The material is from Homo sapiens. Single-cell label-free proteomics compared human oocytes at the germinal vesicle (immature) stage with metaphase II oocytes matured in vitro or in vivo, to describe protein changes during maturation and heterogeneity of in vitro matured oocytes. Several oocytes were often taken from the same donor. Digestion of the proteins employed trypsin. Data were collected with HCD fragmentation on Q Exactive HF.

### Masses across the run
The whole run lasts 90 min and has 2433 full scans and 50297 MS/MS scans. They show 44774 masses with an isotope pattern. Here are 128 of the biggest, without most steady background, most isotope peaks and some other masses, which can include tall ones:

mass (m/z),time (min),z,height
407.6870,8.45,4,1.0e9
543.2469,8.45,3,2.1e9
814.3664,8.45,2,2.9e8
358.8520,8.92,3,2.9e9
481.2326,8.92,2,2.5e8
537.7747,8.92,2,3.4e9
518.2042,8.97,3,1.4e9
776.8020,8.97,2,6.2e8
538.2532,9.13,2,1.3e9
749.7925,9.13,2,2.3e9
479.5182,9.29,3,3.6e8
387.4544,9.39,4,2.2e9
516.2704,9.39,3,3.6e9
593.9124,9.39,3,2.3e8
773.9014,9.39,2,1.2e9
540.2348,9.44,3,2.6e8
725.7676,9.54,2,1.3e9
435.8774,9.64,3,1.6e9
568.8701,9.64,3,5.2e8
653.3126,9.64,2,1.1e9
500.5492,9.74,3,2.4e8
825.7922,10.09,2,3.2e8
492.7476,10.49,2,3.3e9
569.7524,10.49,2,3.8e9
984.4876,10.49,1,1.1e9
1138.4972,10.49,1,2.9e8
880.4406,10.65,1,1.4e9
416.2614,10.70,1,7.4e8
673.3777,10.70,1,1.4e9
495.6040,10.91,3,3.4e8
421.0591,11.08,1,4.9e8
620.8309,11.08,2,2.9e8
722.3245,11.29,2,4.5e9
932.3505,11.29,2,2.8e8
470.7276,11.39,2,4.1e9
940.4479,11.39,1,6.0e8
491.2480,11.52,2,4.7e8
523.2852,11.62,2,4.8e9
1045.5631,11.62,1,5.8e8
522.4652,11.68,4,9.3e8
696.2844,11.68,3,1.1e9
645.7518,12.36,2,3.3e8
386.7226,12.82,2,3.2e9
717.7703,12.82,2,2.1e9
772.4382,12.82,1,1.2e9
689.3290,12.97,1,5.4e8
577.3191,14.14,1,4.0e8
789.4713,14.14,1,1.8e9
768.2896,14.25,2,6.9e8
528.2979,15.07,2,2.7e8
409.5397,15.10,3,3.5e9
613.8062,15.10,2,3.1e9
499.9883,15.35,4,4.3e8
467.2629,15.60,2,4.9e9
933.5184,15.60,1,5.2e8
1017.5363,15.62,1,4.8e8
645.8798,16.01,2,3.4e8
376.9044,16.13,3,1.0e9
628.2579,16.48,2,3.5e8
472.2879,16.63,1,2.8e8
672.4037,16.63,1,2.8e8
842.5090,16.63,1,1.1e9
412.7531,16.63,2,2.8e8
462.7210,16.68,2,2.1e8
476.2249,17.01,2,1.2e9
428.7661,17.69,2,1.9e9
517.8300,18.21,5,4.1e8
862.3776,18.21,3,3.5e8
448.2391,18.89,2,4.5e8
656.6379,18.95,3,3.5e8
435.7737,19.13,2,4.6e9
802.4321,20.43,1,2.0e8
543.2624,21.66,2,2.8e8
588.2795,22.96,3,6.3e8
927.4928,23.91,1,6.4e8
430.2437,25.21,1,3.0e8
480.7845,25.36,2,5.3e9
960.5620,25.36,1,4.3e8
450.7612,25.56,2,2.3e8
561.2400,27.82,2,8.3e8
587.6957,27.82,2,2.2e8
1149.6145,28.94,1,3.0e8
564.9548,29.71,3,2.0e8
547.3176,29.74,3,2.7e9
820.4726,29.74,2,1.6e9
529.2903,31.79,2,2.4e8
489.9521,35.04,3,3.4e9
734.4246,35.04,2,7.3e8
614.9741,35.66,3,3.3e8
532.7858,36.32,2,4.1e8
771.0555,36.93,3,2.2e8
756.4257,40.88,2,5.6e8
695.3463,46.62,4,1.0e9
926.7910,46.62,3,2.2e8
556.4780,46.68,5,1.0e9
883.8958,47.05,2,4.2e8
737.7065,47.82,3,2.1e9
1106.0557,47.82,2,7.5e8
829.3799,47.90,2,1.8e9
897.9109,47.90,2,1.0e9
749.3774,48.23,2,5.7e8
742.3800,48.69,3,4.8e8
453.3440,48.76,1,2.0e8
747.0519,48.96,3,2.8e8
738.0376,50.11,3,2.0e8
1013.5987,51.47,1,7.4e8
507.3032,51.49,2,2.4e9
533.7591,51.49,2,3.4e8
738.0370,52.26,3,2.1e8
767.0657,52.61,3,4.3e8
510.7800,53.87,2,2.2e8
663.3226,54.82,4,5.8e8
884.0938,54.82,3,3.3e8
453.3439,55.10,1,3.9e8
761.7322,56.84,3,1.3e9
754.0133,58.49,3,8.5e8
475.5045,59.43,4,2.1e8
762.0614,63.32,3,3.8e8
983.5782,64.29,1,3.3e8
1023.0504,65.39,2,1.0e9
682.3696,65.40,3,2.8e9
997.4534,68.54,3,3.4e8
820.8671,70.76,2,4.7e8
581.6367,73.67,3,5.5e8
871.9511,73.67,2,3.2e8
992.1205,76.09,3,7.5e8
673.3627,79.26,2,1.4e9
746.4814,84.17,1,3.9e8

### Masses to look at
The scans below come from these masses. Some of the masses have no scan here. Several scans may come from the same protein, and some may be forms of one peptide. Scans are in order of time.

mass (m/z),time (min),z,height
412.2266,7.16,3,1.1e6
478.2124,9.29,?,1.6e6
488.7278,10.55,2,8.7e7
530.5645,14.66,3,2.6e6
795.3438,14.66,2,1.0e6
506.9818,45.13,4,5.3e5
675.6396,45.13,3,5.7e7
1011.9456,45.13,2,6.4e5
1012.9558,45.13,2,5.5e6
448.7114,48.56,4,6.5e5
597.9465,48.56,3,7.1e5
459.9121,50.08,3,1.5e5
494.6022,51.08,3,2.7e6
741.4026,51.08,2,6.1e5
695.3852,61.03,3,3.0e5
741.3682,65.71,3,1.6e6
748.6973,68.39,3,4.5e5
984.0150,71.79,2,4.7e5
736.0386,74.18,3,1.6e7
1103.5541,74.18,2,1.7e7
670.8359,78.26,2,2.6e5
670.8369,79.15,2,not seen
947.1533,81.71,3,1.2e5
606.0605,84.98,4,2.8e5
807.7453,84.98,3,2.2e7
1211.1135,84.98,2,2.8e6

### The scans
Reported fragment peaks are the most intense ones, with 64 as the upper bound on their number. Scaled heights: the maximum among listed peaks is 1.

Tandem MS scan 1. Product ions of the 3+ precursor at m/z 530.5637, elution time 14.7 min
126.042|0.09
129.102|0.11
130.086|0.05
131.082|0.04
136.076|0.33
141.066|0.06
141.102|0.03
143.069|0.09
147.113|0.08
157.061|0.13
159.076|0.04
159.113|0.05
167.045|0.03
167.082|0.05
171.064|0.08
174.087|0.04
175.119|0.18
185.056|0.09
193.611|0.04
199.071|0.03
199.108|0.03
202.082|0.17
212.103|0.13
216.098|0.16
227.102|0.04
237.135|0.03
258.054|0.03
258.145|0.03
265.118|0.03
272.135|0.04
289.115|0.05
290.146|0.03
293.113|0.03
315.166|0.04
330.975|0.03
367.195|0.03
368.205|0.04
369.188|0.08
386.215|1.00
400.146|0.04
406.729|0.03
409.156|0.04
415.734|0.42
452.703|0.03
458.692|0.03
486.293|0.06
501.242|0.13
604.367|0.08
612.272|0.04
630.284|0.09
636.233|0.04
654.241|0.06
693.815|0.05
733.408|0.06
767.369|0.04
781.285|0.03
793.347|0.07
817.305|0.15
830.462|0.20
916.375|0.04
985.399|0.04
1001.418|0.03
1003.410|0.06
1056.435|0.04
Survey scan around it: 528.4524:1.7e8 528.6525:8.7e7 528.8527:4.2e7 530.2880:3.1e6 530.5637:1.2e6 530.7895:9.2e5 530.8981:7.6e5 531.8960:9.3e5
Rank 1: SNSQVASVYEDPNR with an aluminium ion in place of three protons (+23.958 Da); the site is not settled - good, 90%
Protein: Inactive protein-arginine deiminase type-6 (PADI6, Q6TGC4)
Labelled peaks:
ion	m/z
y1+ +R	175.119
y3+ +PN	386.215
y3++	193.611
y4+ +D	501.242
y5+ +E(+23.96)	654.241
y6+ +Y	817.305
y6++	409.156
y7+ +V	916.375
y7++	458.692
y8+ +S	1003.410
b2+ +SN	202.082
b3+ +S	289.115
y2-NH3+	272.135
y3-H2O+	368.205
y3-NH3+	369.188
y5-H2O+	636.233
y8-H2O+	985.399
y9-H2O+	1056.435
b2-NH3+	185.056
b4-NH3+	400.146
a2+	174.087
internal AS-CO	131.082
internal AS-H2O	141.066
internal AS	159.076
internal PN	212.103
internal SQ	216.098
internal VAS	258.145
internal SQV	315.166
imm Y	136.076

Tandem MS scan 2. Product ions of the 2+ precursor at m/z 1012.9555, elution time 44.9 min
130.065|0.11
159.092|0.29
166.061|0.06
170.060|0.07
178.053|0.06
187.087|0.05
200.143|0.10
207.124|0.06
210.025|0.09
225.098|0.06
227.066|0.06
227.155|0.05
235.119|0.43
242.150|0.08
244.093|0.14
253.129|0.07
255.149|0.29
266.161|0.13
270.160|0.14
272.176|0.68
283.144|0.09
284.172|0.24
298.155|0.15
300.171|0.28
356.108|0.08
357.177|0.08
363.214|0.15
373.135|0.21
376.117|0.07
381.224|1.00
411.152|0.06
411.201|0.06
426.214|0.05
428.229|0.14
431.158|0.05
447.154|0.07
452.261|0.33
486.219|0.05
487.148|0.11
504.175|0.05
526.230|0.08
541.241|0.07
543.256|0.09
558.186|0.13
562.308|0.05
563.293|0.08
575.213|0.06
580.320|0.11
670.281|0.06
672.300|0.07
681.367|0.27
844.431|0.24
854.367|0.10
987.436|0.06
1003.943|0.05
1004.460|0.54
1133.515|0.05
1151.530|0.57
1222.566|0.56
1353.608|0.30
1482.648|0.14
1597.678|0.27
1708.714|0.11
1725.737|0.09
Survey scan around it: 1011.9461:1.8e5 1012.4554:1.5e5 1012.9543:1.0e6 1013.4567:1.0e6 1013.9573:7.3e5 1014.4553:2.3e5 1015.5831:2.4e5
Rank 1: WLQDEMAFC(+57.02)YTQAPHK - firm, 99%
Protein: Inactive protein-arginine deiminase type-6 (PADI6, Q6TGC4)
Labelled peaks:
ion	m/z
y2+ +HK	284.172
y3+ +P	381.224
y4+ +A	452.261
y5+ +Q	580.320
y6+ +T	681.367
y7+ +Y	844.431
y8+ +C(+57.02)	1004.460
y9+ +F	1151.530
y10+ +A	1222.566
y11+ +M	1353.608
y12+ +E	1482.648
y13+ +D	1597.678
y14+ +Q	1725.737
b2+ +WL	300.171
b3+ +Q	428.229
b4+ +D	543.256
b5+ +E	672.300
y2-H2O+	266.161
y3-H2O+	363.214
y5-NH3+	563.293
y8-NH3+	987.436
y9-H2O+	1133.515
y14-NH3+	1708.714
y14-H2O++	854.367
b3-NH3+	411.201
b4-NH3+	526.230
a2+	272.176
precursor-H2O++	1003.943
internal PH-CO	207.124
internal PH	235.119
internal LQ	242.150
internal QD	244.093
internal LQD	357.177
internal QDE	373.135
internal DEM	376.117
internal DEMA	447.154
internal LQDE	486.219
internal QDEM	504.175
imm W	159.092

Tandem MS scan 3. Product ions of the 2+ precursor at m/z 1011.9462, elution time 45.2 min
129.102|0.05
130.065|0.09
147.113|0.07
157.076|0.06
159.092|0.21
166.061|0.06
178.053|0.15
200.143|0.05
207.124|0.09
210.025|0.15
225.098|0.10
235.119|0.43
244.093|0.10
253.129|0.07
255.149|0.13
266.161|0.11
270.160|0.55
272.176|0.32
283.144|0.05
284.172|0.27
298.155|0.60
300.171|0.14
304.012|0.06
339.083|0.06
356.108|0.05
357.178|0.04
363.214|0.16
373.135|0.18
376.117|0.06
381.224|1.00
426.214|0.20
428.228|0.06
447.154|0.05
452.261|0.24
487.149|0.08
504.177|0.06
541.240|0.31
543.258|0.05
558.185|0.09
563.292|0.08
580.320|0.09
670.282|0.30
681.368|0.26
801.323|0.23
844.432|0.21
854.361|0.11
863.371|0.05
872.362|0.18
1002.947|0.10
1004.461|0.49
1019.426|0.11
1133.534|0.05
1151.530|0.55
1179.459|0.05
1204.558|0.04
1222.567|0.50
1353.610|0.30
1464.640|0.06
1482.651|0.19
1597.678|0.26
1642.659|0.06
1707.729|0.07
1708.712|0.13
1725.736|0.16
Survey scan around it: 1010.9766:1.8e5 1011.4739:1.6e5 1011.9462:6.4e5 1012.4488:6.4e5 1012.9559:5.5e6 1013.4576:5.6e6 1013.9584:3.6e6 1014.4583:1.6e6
Compared with scan 2, this peptide measures about 2.02 Da lighter. Recurring here: that scan's y4+, y5+, y6+, y7+, y8+, y9+, y10+ and y11+. Moved by the same mass: scan 2's b5+ to 670.282.
Rank 1: W(+15.99)LQDE(-18.01)MAFC(+57.02)YTQAPHK - fair, 65%; else WLQDE(-18.01)M(+15.99)AFC(+57.02)YTQAPHK - speculative, 25%
Protein: Inactive protein-arginine deiminase type-6 (PADI6, Q6TGC4)
Labelled peaks for the leading candidate:
ion	m/z
y1+ +K	147.113
y2+ +H	284.172
y3+ +P	381.224
y4+ +A	452.261
y5+ +Q	580.320
y6+ +T	681.368
y7+ +Y	844.432
y8+ +C(+57.02)	1004.461
y9+ +F	1151.530
y10+ +A	1222.567
y11+ +M	1353.610
y12+ +E(-18.01)	1464.640
y14+ +QD	1707.729
y14++	854.361
b5+	670.282
b6+ +M	801.323
b7+ +A	872.362
b8+ +F	1019.426
b9+ +C(+57.02)	1179.459
b13+	1642.659
y1-H2O+	129.102
y2-H2O+	266.161
y3-H2O+	363.214
y5-NH3+	563.292
y10-H2O+	1204.558
b2-H2O+	298.155
b3-H2O+	426.214
b4-H2O+	541.240
precursor-H2O++	1002.947
internal PH-CO	207.124
internal PH	235.119
internal QD	244.093
internal LQD	357.178
imm W	159.092

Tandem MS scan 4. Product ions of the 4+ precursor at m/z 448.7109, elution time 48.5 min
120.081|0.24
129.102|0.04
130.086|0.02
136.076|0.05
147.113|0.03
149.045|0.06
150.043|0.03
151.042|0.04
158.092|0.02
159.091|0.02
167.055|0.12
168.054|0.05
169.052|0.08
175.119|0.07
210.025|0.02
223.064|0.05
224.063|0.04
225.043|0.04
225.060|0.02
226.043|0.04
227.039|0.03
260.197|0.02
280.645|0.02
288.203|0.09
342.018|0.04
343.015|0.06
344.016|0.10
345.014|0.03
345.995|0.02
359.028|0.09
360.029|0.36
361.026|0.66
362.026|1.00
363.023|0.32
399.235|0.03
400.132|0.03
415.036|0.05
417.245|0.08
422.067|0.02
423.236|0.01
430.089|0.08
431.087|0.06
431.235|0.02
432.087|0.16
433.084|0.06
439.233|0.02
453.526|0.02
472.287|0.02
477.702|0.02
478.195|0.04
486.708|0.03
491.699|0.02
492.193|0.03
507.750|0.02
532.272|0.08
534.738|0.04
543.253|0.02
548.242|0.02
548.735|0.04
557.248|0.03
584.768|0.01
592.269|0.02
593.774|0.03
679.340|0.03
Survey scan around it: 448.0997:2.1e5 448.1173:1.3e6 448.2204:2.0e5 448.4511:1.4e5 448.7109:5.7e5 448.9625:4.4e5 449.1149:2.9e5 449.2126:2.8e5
Rank 1: QKEGYGDALLFDELR plus a calcium ion in place of two protons (+37.947 Da), site not determined - tentative, 40%
Protein: Inactive protein-arginine deiminase type-6 (PADI6, Q6TGC4), if the peptide is right
Labelled peaks:
ion	m/z
y1+ +R	175.119
y2+ +L	288.203
y3+ +E	417.245
y4+ +D	532.272
y5+ +F	679.340
y10++	593.774
b10++	557.248
y1-NH3+	158.092
y3-H2O+	399.235
y10-H2O++	584.768
b2-H2O++	120.081
b7-NH3++	400.132
b9-H2O++	491.699
b9-NH3++	492.193
b10-H2O++	548.242
b10-NH3++	548.735
imm Y	136.076

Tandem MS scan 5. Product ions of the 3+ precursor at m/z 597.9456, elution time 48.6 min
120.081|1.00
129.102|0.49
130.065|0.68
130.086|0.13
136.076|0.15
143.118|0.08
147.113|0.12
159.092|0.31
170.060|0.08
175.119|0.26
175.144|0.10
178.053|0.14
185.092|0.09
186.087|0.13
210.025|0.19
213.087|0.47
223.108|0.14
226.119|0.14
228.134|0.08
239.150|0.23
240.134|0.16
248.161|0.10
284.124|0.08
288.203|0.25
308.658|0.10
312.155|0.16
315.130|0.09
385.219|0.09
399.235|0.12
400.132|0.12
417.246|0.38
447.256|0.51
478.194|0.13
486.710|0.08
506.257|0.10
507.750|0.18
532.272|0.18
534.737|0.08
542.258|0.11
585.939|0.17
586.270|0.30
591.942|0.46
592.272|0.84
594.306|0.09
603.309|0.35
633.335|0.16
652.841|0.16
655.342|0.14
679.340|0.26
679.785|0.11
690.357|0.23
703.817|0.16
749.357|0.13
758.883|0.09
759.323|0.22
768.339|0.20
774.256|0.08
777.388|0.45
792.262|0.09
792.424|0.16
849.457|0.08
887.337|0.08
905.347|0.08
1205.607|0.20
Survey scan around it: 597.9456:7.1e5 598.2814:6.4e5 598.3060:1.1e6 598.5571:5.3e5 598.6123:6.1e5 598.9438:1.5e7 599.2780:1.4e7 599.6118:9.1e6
Rank 1: QKEGYGDALLFDELR, carrying a calcium ion in place of two protons (+37.947 Da) at an undetermined site - good, 90%
Protein: Inactive protein-arginine deiminase type-6 (PADI6, Q6TGC4)
Labelled peaks:
ion	m/z
y1+ +R	175.119
y2+ +L	288.203
y3+ +E	417.246
y4+ +D	532.272
y5+ +F	679.340
y6+ +L	792.424
y12++	703.817
y13++ +E	768.339
y3-H2O+	399.235
b2-H2O+	239.150
b2-NH3+	240.134
b2-H2O++	120.081
b3-NH3++	185.092
b7-NH3++	400.132
b12-NH3++	679.785
precursor-H2O+++	591.942
precursor-NH3+++	592.272
imm Y	136.076

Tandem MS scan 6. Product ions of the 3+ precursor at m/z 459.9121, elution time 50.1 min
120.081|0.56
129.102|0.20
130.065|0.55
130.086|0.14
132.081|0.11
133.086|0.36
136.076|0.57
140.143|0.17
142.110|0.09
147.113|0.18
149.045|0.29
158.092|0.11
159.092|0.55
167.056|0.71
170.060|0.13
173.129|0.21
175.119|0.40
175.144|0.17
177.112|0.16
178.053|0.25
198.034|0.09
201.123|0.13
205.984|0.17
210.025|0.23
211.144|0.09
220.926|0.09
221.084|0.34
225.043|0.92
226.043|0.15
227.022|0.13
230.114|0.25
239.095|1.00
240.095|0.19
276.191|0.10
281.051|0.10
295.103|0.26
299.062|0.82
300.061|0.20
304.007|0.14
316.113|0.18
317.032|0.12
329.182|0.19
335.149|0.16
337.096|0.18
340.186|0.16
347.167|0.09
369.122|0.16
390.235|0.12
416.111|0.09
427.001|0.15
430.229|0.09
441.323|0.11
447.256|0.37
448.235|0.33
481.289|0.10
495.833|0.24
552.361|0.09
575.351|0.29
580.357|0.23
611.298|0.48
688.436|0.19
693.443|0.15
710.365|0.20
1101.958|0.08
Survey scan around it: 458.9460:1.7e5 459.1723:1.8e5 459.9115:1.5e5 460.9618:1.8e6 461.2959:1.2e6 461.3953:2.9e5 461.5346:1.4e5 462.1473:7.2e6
Rank 1: TQVPLEVYLC(+57.02)R - firm, 99%
Protein: Inactive protein-arginine deiminase type-6 (PADI6, Q6TGC4)
Labelled peaks:
ion	m/z
y1+ +R	175.119
y2+ +C(+57.02)	335.149
y3+ +L	448.235
y4+ +Y	611.298
y5+ +V	710.365
b2+ +TQ	230.114
b3+ +V	329.182
y1-NH3+	158.092
imm Y	136.076

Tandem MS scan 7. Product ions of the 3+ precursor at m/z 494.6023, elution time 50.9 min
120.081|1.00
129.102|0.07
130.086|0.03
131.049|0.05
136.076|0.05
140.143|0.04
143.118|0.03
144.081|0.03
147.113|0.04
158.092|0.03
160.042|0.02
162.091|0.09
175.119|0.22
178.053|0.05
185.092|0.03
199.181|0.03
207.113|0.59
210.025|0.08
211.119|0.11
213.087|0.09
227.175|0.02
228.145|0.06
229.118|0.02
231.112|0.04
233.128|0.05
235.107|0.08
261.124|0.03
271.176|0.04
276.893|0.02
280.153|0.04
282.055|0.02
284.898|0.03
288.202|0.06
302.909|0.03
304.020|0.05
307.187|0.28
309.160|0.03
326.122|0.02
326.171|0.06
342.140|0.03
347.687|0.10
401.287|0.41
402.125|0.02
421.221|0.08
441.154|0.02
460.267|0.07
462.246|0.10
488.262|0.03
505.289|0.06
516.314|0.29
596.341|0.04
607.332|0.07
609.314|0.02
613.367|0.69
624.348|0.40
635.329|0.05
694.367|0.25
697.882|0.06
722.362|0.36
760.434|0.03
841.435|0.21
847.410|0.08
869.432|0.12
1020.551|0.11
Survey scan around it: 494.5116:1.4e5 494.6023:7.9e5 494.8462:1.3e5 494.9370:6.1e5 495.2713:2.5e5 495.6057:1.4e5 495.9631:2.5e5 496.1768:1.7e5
Rank 1: SFARPYFPDLLR - firm, 99%
Protein: Inactive protein-arginine deiminase type-6 (PADI6, Q6TGC4)
Labelled peaks:
ion	m/z
y1+ +R	175.119
y2+ +L	288.202
y3+ +L	401.287
y4+ +D	516.314
y5+ +P	613.367
y5++	307.187
y6+ +F	760.434
y8+ +PY	1020.551
y10++ +AR	624.348
y11++ +F	697.882
b2+ +SF	235.107
b4+ +AR	462.246
b5++ +P	280.153
b6+ +Y	722.362
b7+ +F	869.432
y1-NH3+	158.092
y2-NH3+	271.176
y5-NH3+	596.341
a2+	207.113
a6+	694.367
a7+	841.435
internal PD-CO	185.092
internal LL-CO	199.181
internal PD	213.087
internal LL	227.175
internal AR	228.145
internal DL	229.118
internal PY-CO	233.128
internal PY	261.124
internal PDL	326.171
internal ARPY	488.262
imm F	120.081
imm Y	136.076

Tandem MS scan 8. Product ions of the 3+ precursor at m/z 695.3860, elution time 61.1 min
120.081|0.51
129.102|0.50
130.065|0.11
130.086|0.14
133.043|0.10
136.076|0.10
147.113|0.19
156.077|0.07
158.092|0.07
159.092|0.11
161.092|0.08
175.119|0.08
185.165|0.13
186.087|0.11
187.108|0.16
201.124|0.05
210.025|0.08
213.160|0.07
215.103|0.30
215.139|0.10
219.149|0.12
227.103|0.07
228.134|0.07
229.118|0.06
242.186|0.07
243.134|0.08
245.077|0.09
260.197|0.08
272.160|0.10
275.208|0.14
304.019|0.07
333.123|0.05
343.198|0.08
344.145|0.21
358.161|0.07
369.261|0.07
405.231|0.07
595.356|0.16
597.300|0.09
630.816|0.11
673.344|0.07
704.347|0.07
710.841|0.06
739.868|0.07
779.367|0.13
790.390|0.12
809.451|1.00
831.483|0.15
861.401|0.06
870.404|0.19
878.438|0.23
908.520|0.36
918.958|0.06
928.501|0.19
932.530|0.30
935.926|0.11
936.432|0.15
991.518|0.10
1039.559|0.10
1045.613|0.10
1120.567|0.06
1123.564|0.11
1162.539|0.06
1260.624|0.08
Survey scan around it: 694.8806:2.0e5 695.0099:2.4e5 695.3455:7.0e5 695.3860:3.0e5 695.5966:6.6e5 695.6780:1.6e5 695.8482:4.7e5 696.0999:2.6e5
Rank 1: none found
Part of the spectrum fits: LVRPEVDVMC(+57.02)TAFHDNEETFLKK/4 at m/z 695.35, with y1+ 147.113, b2+ 213.160, y2+ 275.208, b3+ 369.261, b5+ 595.356, b7+ 809.451, b8+ 908.520, b9+ 1039.559, y9+ 1123.564, y10+ 1260.624

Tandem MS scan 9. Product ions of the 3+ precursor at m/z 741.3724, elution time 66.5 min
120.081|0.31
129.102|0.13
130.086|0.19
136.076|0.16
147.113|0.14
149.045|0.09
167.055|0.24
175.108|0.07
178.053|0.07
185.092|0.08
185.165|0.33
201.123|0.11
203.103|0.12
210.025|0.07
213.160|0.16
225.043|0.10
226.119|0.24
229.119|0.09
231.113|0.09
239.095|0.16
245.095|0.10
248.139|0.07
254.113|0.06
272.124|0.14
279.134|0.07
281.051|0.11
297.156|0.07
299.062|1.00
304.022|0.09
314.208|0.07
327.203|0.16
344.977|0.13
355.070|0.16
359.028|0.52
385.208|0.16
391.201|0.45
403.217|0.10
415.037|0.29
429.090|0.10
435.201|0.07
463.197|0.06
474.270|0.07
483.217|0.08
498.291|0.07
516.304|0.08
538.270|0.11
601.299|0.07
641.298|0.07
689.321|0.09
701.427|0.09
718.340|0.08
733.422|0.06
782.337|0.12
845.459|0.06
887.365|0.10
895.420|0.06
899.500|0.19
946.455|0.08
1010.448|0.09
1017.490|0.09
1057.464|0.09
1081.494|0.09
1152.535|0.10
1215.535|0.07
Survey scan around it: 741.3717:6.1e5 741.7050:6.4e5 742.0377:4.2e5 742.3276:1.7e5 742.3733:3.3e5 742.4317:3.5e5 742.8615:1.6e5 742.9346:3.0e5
Rank 1: TTSLILDTPQAADLDEFPM(+15.99)K - fair, 70%
Protein: Inactive protein-arginine deiminase type-6 (PADI6, Q6TGC4), if the peptide is right
Labelled peaks:
ion	m/z
y1+ +K	147.113
y3+ +PM(+15.99)	391.201
y4+ +F	538.270
y6+ +DE	782.337
y7+ +L	895.420
y8+ +D	1010.448
y9+ +A	1081.494
y10+ +A	1152.535
y12++ +PQ	689.321
b2+ +TT	203.103
b4+ +SL	403.217
b5+ +I	516.304
b8+ +LDT	845.459
y1-H2O+	129.102
y1-NH3+	130.086
y3-CH4SO+	327.203
y4-CH4SO+	474.270
y6-CH4SO+	718.340
y8-CH4SO+	946.455
y9-CH4SO+	1017.490
b2-H2O+	185.092
b3-H2O+	272.124
b4-H2O+	385.208
b5-H2O+	498.291
a2+	175.108
internal PQA	297.156
internal SLI	314.208
internal PQAAD	483.217
imm F	120.081

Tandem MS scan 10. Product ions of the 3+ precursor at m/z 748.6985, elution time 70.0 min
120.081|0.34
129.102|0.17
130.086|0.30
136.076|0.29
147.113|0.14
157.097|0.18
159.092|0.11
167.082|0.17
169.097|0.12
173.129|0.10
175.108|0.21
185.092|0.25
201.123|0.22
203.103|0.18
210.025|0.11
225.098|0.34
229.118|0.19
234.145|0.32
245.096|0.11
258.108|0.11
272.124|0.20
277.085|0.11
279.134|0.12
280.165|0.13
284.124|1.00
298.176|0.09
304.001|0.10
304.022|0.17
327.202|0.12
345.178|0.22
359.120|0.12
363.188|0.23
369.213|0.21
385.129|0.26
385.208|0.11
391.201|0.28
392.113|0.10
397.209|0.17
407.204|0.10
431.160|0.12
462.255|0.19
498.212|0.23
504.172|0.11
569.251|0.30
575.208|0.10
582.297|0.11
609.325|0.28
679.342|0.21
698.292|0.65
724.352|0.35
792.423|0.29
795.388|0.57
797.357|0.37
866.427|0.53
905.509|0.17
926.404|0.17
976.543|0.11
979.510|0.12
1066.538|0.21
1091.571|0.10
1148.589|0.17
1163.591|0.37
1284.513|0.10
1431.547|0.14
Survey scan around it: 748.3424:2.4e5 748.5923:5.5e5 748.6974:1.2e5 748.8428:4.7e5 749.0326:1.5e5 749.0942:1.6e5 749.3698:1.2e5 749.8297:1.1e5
Rank 1: TTSLILDTPQAADLDEFPM(+15.99)K, carrying a sodium ion in place of a proton (+21.982 Da) at an undetermined site - tentative, 40%
Protein: Inactive protein-arginine deiminase type-6 (PADI6, Q6TGC4), if the peptide is right
Labelled peaks:
ion	m/z
y1+ +K	147.113
y3+ +PM(+15.99)	391.201
b2+ +TT	203.103
b11+	1163.591
y1-H2O+	129.102
y1-NH3+	130.086
y3-CH4SO+	327.202
b2-H2O+	185.092
b3-H2O+	272.124
b4-H2O+	385.208
a2+	175.108
imm F	120.081

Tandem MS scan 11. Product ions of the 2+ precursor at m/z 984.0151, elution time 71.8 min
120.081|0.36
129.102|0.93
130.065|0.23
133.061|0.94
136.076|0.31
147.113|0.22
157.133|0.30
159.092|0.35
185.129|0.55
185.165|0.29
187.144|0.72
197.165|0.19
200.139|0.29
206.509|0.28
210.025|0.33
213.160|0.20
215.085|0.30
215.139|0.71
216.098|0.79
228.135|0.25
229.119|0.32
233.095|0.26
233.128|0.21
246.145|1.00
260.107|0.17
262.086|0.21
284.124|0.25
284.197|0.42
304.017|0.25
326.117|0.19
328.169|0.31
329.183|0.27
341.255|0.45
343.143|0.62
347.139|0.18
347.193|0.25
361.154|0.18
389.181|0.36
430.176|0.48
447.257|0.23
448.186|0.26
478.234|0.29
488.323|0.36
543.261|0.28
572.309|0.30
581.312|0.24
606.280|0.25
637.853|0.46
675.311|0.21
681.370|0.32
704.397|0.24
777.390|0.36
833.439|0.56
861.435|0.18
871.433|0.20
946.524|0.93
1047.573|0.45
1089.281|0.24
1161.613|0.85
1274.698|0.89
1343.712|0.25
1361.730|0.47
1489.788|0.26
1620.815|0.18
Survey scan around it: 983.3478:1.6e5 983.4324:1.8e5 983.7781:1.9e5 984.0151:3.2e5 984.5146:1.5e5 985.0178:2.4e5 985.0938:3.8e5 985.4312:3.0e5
Rank 1: KVIFSEEITNLSQMTLN - firm, 99%
Protein: Inactive protein-arginine deiminase type-6 (PADI6, Q6TGC4)
Labelled peaks:
ion	m/z
y1+ +N	133.061
y2+ +L	246.145
y3+ +T	347.193
y4+ +M	478.234
b3+ +KVI	341.255
b4+ +F	488.323
b6+ +SE	704.397
b7+ +E	833.439
b8+ +I	946.524
b9+ +T	1047.573
b10+ +N	1161.613
b10++	581.312
b11+ +L	1274.698
b11++	637.853
b12+ +S	1361.730
b12++	681.370
b13+ +Q	1489.788
b14+ +M	1620.815
b15++ +T	861.435
y2-H2O+	228.135
y2-NH3+	229.119
y3-H2O+	329.183
y6-H2O+	675.311
b10-H2O++	572.309
b12-H2O+	1343.712
internal VI-CO	185.165
internal IT-CO	187.144
internal VI	213.160
internal MT-H2O	215.085
internal IT	215.139
internal TN	216.098
internal MT	233.095
internal QM	260.107
internal QMT-H2O	343.143
internal SQM	347.139
internal QMT	361.154
internal VIFS	447.257
internal SQMT	448.186
imm F	120.081

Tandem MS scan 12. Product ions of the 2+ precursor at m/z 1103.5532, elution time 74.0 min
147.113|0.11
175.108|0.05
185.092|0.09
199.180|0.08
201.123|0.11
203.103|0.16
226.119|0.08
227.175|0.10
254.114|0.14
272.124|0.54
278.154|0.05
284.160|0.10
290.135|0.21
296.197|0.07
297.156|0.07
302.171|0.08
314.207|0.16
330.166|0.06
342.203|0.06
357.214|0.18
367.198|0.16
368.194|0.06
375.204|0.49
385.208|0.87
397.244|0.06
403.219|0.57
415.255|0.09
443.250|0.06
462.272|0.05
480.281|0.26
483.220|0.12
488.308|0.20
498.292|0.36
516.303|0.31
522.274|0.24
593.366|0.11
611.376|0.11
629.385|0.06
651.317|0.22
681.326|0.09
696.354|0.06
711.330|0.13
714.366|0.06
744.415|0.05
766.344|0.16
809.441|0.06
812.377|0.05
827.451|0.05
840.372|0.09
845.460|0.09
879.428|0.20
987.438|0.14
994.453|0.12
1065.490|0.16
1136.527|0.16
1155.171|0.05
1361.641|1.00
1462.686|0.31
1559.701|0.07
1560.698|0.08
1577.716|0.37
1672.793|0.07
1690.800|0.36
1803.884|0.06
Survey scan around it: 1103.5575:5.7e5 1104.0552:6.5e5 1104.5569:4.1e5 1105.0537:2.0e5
Rank 1: TTSLILDTPQAADLDEFPMK - firm, 99%
Protein: Inactive protein-arginine deiminase type-6 (PADI6, Q6TGC4)
Labelled peaks:
ion	m/z
y1+ +K	147.113
y2+ +M	278.154
y3+ +P	375.204
y4+ +F	522.274
y5+ +E	651.317
y6+ +D	766.344
y7+ +L	879.428
y8+ +D	994.453
y9+ +A	1065.490
y10+ +A	1136.527
y12+ +PQ	1361.641
y12++	681.326
y13+ +T	1462.686
y14+ +D	1577.716
y15+ +L	1690.800
y16+ +I	1803.884
b2+ +TT	203.103
b3+ +S	290.135
b4+ +L	403.219
b5+ +I	516.303
b6+ +L	629.385
b7+ +D	744.415
b8+ +T	845.460
y14-H2O+	1559.701
y14-NH3+	1560.698
y15-H2O+	1672.793
b2-H2O+	185.092
b3-H2O+	272.124
b4-H2O+	385.208
b5-H2O+	498.292
b6-H2O+	611.376
b8-H2O+	827.451
a2+	175.108
a5+	488.308
internal LI-CO	199.180
internal SL	201.123
internal PQ	226.119
internal LI	227.175
internal TSL-H2O	284.160
internal SLI-H2O	296.197
internal PQA	297.156
internal TSL	302.171
internal SLI	314.207
internal LDT	330.166
internal ILD	342.203
internal PQAA	368.194
internal TSLI	415.255
internal ILDT	443.250
internal PQAAD	483.220

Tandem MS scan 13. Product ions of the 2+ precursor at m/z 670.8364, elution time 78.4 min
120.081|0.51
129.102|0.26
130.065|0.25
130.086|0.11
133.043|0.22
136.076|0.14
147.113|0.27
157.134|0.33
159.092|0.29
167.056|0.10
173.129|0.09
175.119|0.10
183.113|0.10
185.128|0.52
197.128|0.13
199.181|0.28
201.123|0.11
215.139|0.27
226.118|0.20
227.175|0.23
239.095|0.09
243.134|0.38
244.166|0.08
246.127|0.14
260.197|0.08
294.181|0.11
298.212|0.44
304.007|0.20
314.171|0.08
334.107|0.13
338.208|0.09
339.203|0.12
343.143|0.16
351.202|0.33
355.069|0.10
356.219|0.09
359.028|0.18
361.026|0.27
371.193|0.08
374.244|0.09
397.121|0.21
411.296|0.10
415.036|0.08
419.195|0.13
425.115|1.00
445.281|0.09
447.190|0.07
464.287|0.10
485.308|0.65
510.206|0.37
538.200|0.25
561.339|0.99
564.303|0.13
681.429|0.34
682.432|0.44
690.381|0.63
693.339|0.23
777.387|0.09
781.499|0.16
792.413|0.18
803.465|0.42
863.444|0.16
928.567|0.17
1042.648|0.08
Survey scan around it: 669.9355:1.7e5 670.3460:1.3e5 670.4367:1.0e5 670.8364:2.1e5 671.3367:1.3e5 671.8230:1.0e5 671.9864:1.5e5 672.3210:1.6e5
Rank 1: IC(+47.98)C(+57.02)LLEPLGFK - good, 90%
Protein: Inactive protein-arginine deiminase type-6 (PADI6, Q6TGC4)
Labelled peaks:
ion	m/z
y1+ +K	147.113
y2+ +F	294.181
y3+ +G	351.202
y4+ +L	464.287
y5+ +P	561.339
y6+ +E	690.381
y7+ +L	803.465
b3+ +IC(+47.98)C(+57.02)	425.115
b4+ +L	538.200
y1-H2O+	129.102
y1-NH3+	130.086
a3+	397.121
a4+	510.206
internal LLE-H2O	338.208
internal LLE	356.219
imm F	120.081
imm C(cam)	133.043

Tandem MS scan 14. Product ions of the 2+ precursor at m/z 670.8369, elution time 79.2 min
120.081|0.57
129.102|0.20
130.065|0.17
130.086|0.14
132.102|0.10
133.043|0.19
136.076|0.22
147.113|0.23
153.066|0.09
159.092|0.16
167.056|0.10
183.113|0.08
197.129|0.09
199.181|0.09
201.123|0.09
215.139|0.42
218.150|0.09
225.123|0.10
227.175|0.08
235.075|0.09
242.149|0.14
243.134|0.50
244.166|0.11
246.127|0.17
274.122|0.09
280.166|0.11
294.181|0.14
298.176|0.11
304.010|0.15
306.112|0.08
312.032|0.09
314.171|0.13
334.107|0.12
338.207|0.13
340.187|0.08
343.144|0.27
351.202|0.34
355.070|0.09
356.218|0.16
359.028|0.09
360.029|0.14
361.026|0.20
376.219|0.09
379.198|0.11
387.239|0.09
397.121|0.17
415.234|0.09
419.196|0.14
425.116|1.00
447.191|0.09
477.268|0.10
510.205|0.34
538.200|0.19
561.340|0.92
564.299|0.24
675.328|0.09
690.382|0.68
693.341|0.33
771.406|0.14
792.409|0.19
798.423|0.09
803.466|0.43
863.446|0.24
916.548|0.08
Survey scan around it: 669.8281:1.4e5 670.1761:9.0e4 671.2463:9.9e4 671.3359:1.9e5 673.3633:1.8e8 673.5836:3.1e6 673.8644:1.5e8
Same precursor as scan 13. The peaks in common include scan 13's b3+, b4+, y1+, y2+, y3+, y5+, y6+ and y7+.
Rank 1: IC(+47.98)C(+57.02)LLEPLGFK - good, 90%
Protein: Inactive protein-arginine deiminase type-6 (PADI6, Q6TGC4)
Labelled peaks:
ion	m/z
y1+ +K	147.113
y2+ +F	294.181
y3+ +G	351.202
y5+ +PL	561.340
y6+ +E	690.382
y7+ +L	803.466
y8+ +L	916.548
b3+ +IC(+47.98)C(+57.02)	425.116
b4+ +L	538.200
y1-H2O+	129.102
y1-NH3+	130.086
a3+	397.121
a4+	510.205
internal LLE-H2O	338.207
internal LEP	340.187
internal LLE	356.218
internal PLGF	415.234
imm F	120.081
imm C(cam)	133.043

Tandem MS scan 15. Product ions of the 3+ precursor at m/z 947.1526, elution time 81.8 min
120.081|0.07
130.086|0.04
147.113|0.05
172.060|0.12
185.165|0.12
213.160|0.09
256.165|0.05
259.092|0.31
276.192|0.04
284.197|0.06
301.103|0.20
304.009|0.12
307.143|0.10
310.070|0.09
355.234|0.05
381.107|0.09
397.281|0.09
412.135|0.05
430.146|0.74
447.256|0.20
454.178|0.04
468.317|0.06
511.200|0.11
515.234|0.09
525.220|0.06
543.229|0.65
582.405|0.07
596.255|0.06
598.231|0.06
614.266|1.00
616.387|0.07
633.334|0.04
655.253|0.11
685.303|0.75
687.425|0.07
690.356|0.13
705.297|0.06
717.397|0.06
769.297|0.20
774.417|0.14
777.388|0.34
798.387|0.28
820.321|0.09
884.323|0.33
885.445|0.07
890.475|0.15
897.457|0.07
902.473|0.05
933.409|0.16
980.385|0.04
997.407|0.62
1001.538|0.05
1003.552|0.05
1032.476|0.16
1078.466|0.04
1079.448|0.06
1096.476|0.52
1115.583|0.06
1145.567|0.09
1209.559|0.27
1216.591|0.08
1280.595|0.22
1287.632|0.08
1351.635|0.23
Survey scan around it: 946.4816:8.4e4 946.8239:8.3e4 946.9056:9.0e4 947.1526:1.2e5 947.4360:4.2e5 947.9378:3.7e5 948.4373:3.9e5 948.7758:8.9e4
Rank 1: VIFSEEITNLSQM(+15.99)TLNVQGPSC(+57.02)ILK picked at isotope +2 - tentative, 45%; else VIFSEEITN(+0.98)LSQM(+15.99)TLNVQGPSC(+57.02)ILK picked at isotope +1 - speculative, 35%; else VIFSEEITNLSQ(+0.98)M(+15.99)TLNVQGPSC(+57.02)ILK picked at isotope +1 - speculative, 5%
Protein: Inactive protein-arginine deiminase type-6 (PADI6, Q6TGC4)
Labelled peaks for the leading candidate:
ion	m/z
y1+ +K	147.113
y6+	717.397
y7+ +G	774.417
y8+ +Q	902.473
y9+ +V	1001.538
y10+ +N	1115.583
b2+ +VI	213.160
b4+ +FS	447.256
y1-NH3+	130.086
y8-NH3+	885.445
b11-NH3+	1216.591
a2+	185.165
imm F	120.081

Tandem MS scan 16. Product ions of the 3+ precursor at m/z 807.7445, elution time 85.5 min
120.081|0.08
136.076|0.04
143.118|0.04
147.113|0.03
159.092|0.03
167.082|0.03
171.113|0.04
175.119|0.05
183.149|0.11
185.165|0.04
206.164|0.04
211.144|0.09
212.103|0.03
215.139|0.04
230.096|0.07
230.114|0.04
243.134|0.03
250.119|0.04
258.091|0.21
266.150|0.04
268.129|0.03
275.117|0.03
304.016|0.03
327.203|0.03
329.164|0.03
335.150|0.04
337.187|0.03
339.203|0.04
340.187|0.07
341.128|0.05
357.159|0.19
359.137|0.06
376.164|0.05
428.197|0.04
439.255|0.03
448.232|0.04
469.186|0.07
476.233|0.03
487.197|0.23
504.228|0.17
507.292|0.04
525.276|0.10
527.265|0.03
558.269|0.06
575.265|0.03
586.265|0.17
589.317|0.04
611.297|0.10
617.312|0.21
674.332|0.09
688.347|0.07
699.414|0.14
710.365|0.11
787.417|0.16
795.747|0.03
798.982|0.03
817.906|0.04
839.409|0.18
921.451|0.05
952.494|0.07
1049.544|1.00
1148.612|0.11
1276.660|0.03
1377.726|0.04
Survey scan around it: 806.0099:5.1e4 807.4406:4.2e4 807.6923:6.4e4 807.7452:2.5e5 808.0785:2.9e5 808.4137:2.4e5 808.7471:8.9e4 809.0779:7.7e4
Relative to scan 6, this peptide measures about 1043.50 Da heavier. Recurring here: that scan's y1+, y2+, y3+, y4+ and y5+.
Rank 1: VAPC(+57.02)VFIPC(+57.02)TQVPLEVYLC(+57.02)R - firm, 99%
Protein: Inactive protein-arginine deiminase type-6 (PADI6, Q6TGC4)
Labelled peaks:
ion	m/z
y1+ +R	175.119
y2+ +C(+57.02)	335.150
y3+ +L	448.232
y4+ +Y	611.297
y5+ +V	710.365
y6+ +E	839.409
y7+ +L	952.494
y8+ +P	1049.544
y8++	525.276
y9+ +V	1148.612
y11+ +TQ	1377.726
y13++ +PC(+57.02)	817.906
b2+ +VA	171.113
b4+ +PC(+57.02)	428.197
b5+ +V	527.265
b6+ +F	674.332
b7+ +I	787.417
a2+	143.118
internal IP-CO	183.149
internal IP	211.144
internal TQ-H2O	212.103
internal LE-CO	215.139
internal PC(+57.02)-CO	230.096
internal TQ	230.114
internal LE	243.134
internal PC(+57.02)	258.091
internal PLE	340.187
internal PC(+57.02)T-H2O	341.128
internal PC(+57.02)V	357.159
internal PC(+57.02)T	359.137
internal VPLE	439.255
internal PC(+57.02)TQ	487.197
internal PC(+57.02)VF	504.228
internal PC(+57.02)TQV	586.265
internal PC(+57.02)VFI	617.312
imm F	120.081
imm Y	136.076

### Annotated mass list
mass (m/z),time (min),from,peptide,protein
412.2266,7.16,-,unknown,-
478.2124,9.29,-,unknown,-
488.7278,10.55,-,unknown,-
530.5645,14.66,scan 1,"SNSQVASVYEDPNR and an aluminium ion in place of three protons (+23.958 Da), position not fixed by the fragments",PADI6
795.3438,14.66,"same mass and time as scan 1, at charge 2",SNSQVASVYEDPNR with an aluminium ion in place of three protons (+23.958 Da) (unlocalised),PADI6
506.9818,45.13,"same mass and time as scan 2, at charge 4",WLQDEMAFC(+57.02)YTQAPHK,PADI6
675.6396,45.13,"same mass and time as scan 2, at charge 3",WLQDEMAFC(+57.02)YTQAPHK,PADI6
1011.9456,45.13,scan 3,W(+15.99)LQDE(-18.01)MAFC(+57.02)YTQAPHK (site uncertain),PADI6
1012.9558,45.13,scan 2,WLQDEMAFC(+57.02)YTQAPHK,PADI6
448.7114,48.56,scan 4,QKEGYGDALLFDELR with a calcium ion in place of two protons (+37.947 Da) (unlocalised) (only a guess),"PADI6, if the peptide is right"
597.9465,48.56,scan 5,"QKEGYGDALLFDELR, carrying a calcium ion in place of two protons (+37.947 Da) at an undetermined site",PADI6
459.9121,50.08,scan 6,TQVPLEVYLC(+57.02)R,PADI6
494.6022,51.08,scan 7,SFARPYFPDLLR,PADI6
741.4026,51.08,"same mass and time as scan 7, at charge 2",SFARPYFPDLLR,PADI6
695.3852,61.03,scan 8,unknown,-
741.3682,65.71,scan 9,TTSLILDTPQAADLDEFPM(+15.99)K (uncertain),"PADI6, if the peptide is right"
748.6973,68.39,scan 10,"TTSLILDTPQAADLDEFPM(+15.99)K and a sodium ion in place of a proton (+21.982 Da), position not fixed by the fragments (only a guess)","PADI6, if the peptide is right"
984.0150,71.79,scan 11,KVIFSEEITNLSQMTLN,PADI6
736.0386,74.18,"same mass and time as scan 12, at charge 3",TTSLILDTPQAADLDEFPMK,PADI6
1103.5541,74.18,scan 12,TTSLILDTPQAADLDEFPMK,PADI6
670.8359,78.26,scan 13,IC(+47.98)C(+57.02)LLEPLGFK,PADI6
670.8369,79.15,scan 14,IC(+47.98)C(+57.02)LLEPLGFK,PADI6
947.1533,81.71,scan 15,VIFSEEITNLSQM(+15.99)TLNVQGPSC(+57.02)ILK picked at isotope +2 (uncertain),PADI6
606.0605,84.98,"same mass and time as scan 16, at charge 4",VAPC(+57.02)VFIPC(+57.02)TQVPLEVYLC(+57.02)R,PADI6
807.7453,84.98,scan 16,VAPC(+57.02)VFIPC(+57.02)TQVPLEVYLC(+57.02)R,PADI6
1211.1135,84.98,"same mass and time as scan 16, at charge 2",VAPC(+57.02)VFIPC(+57.02)TQVPLEVYLC(+57.02)R,PADI6

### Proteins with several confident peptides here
- Scans 1, 2, 3, 5, 6, 7, 11, 12, 13, 14, 15 and 16: 10 peptides of Inactive protein-arginine deiminase type-6 (PADI6, Q6TGC4). These scans cover residues 179-204, 302-321, 339-352, 356-391, 518-532, 608-619 and 647-657 of its 694 residues. Scans 4, 9 and 10 may belong here too.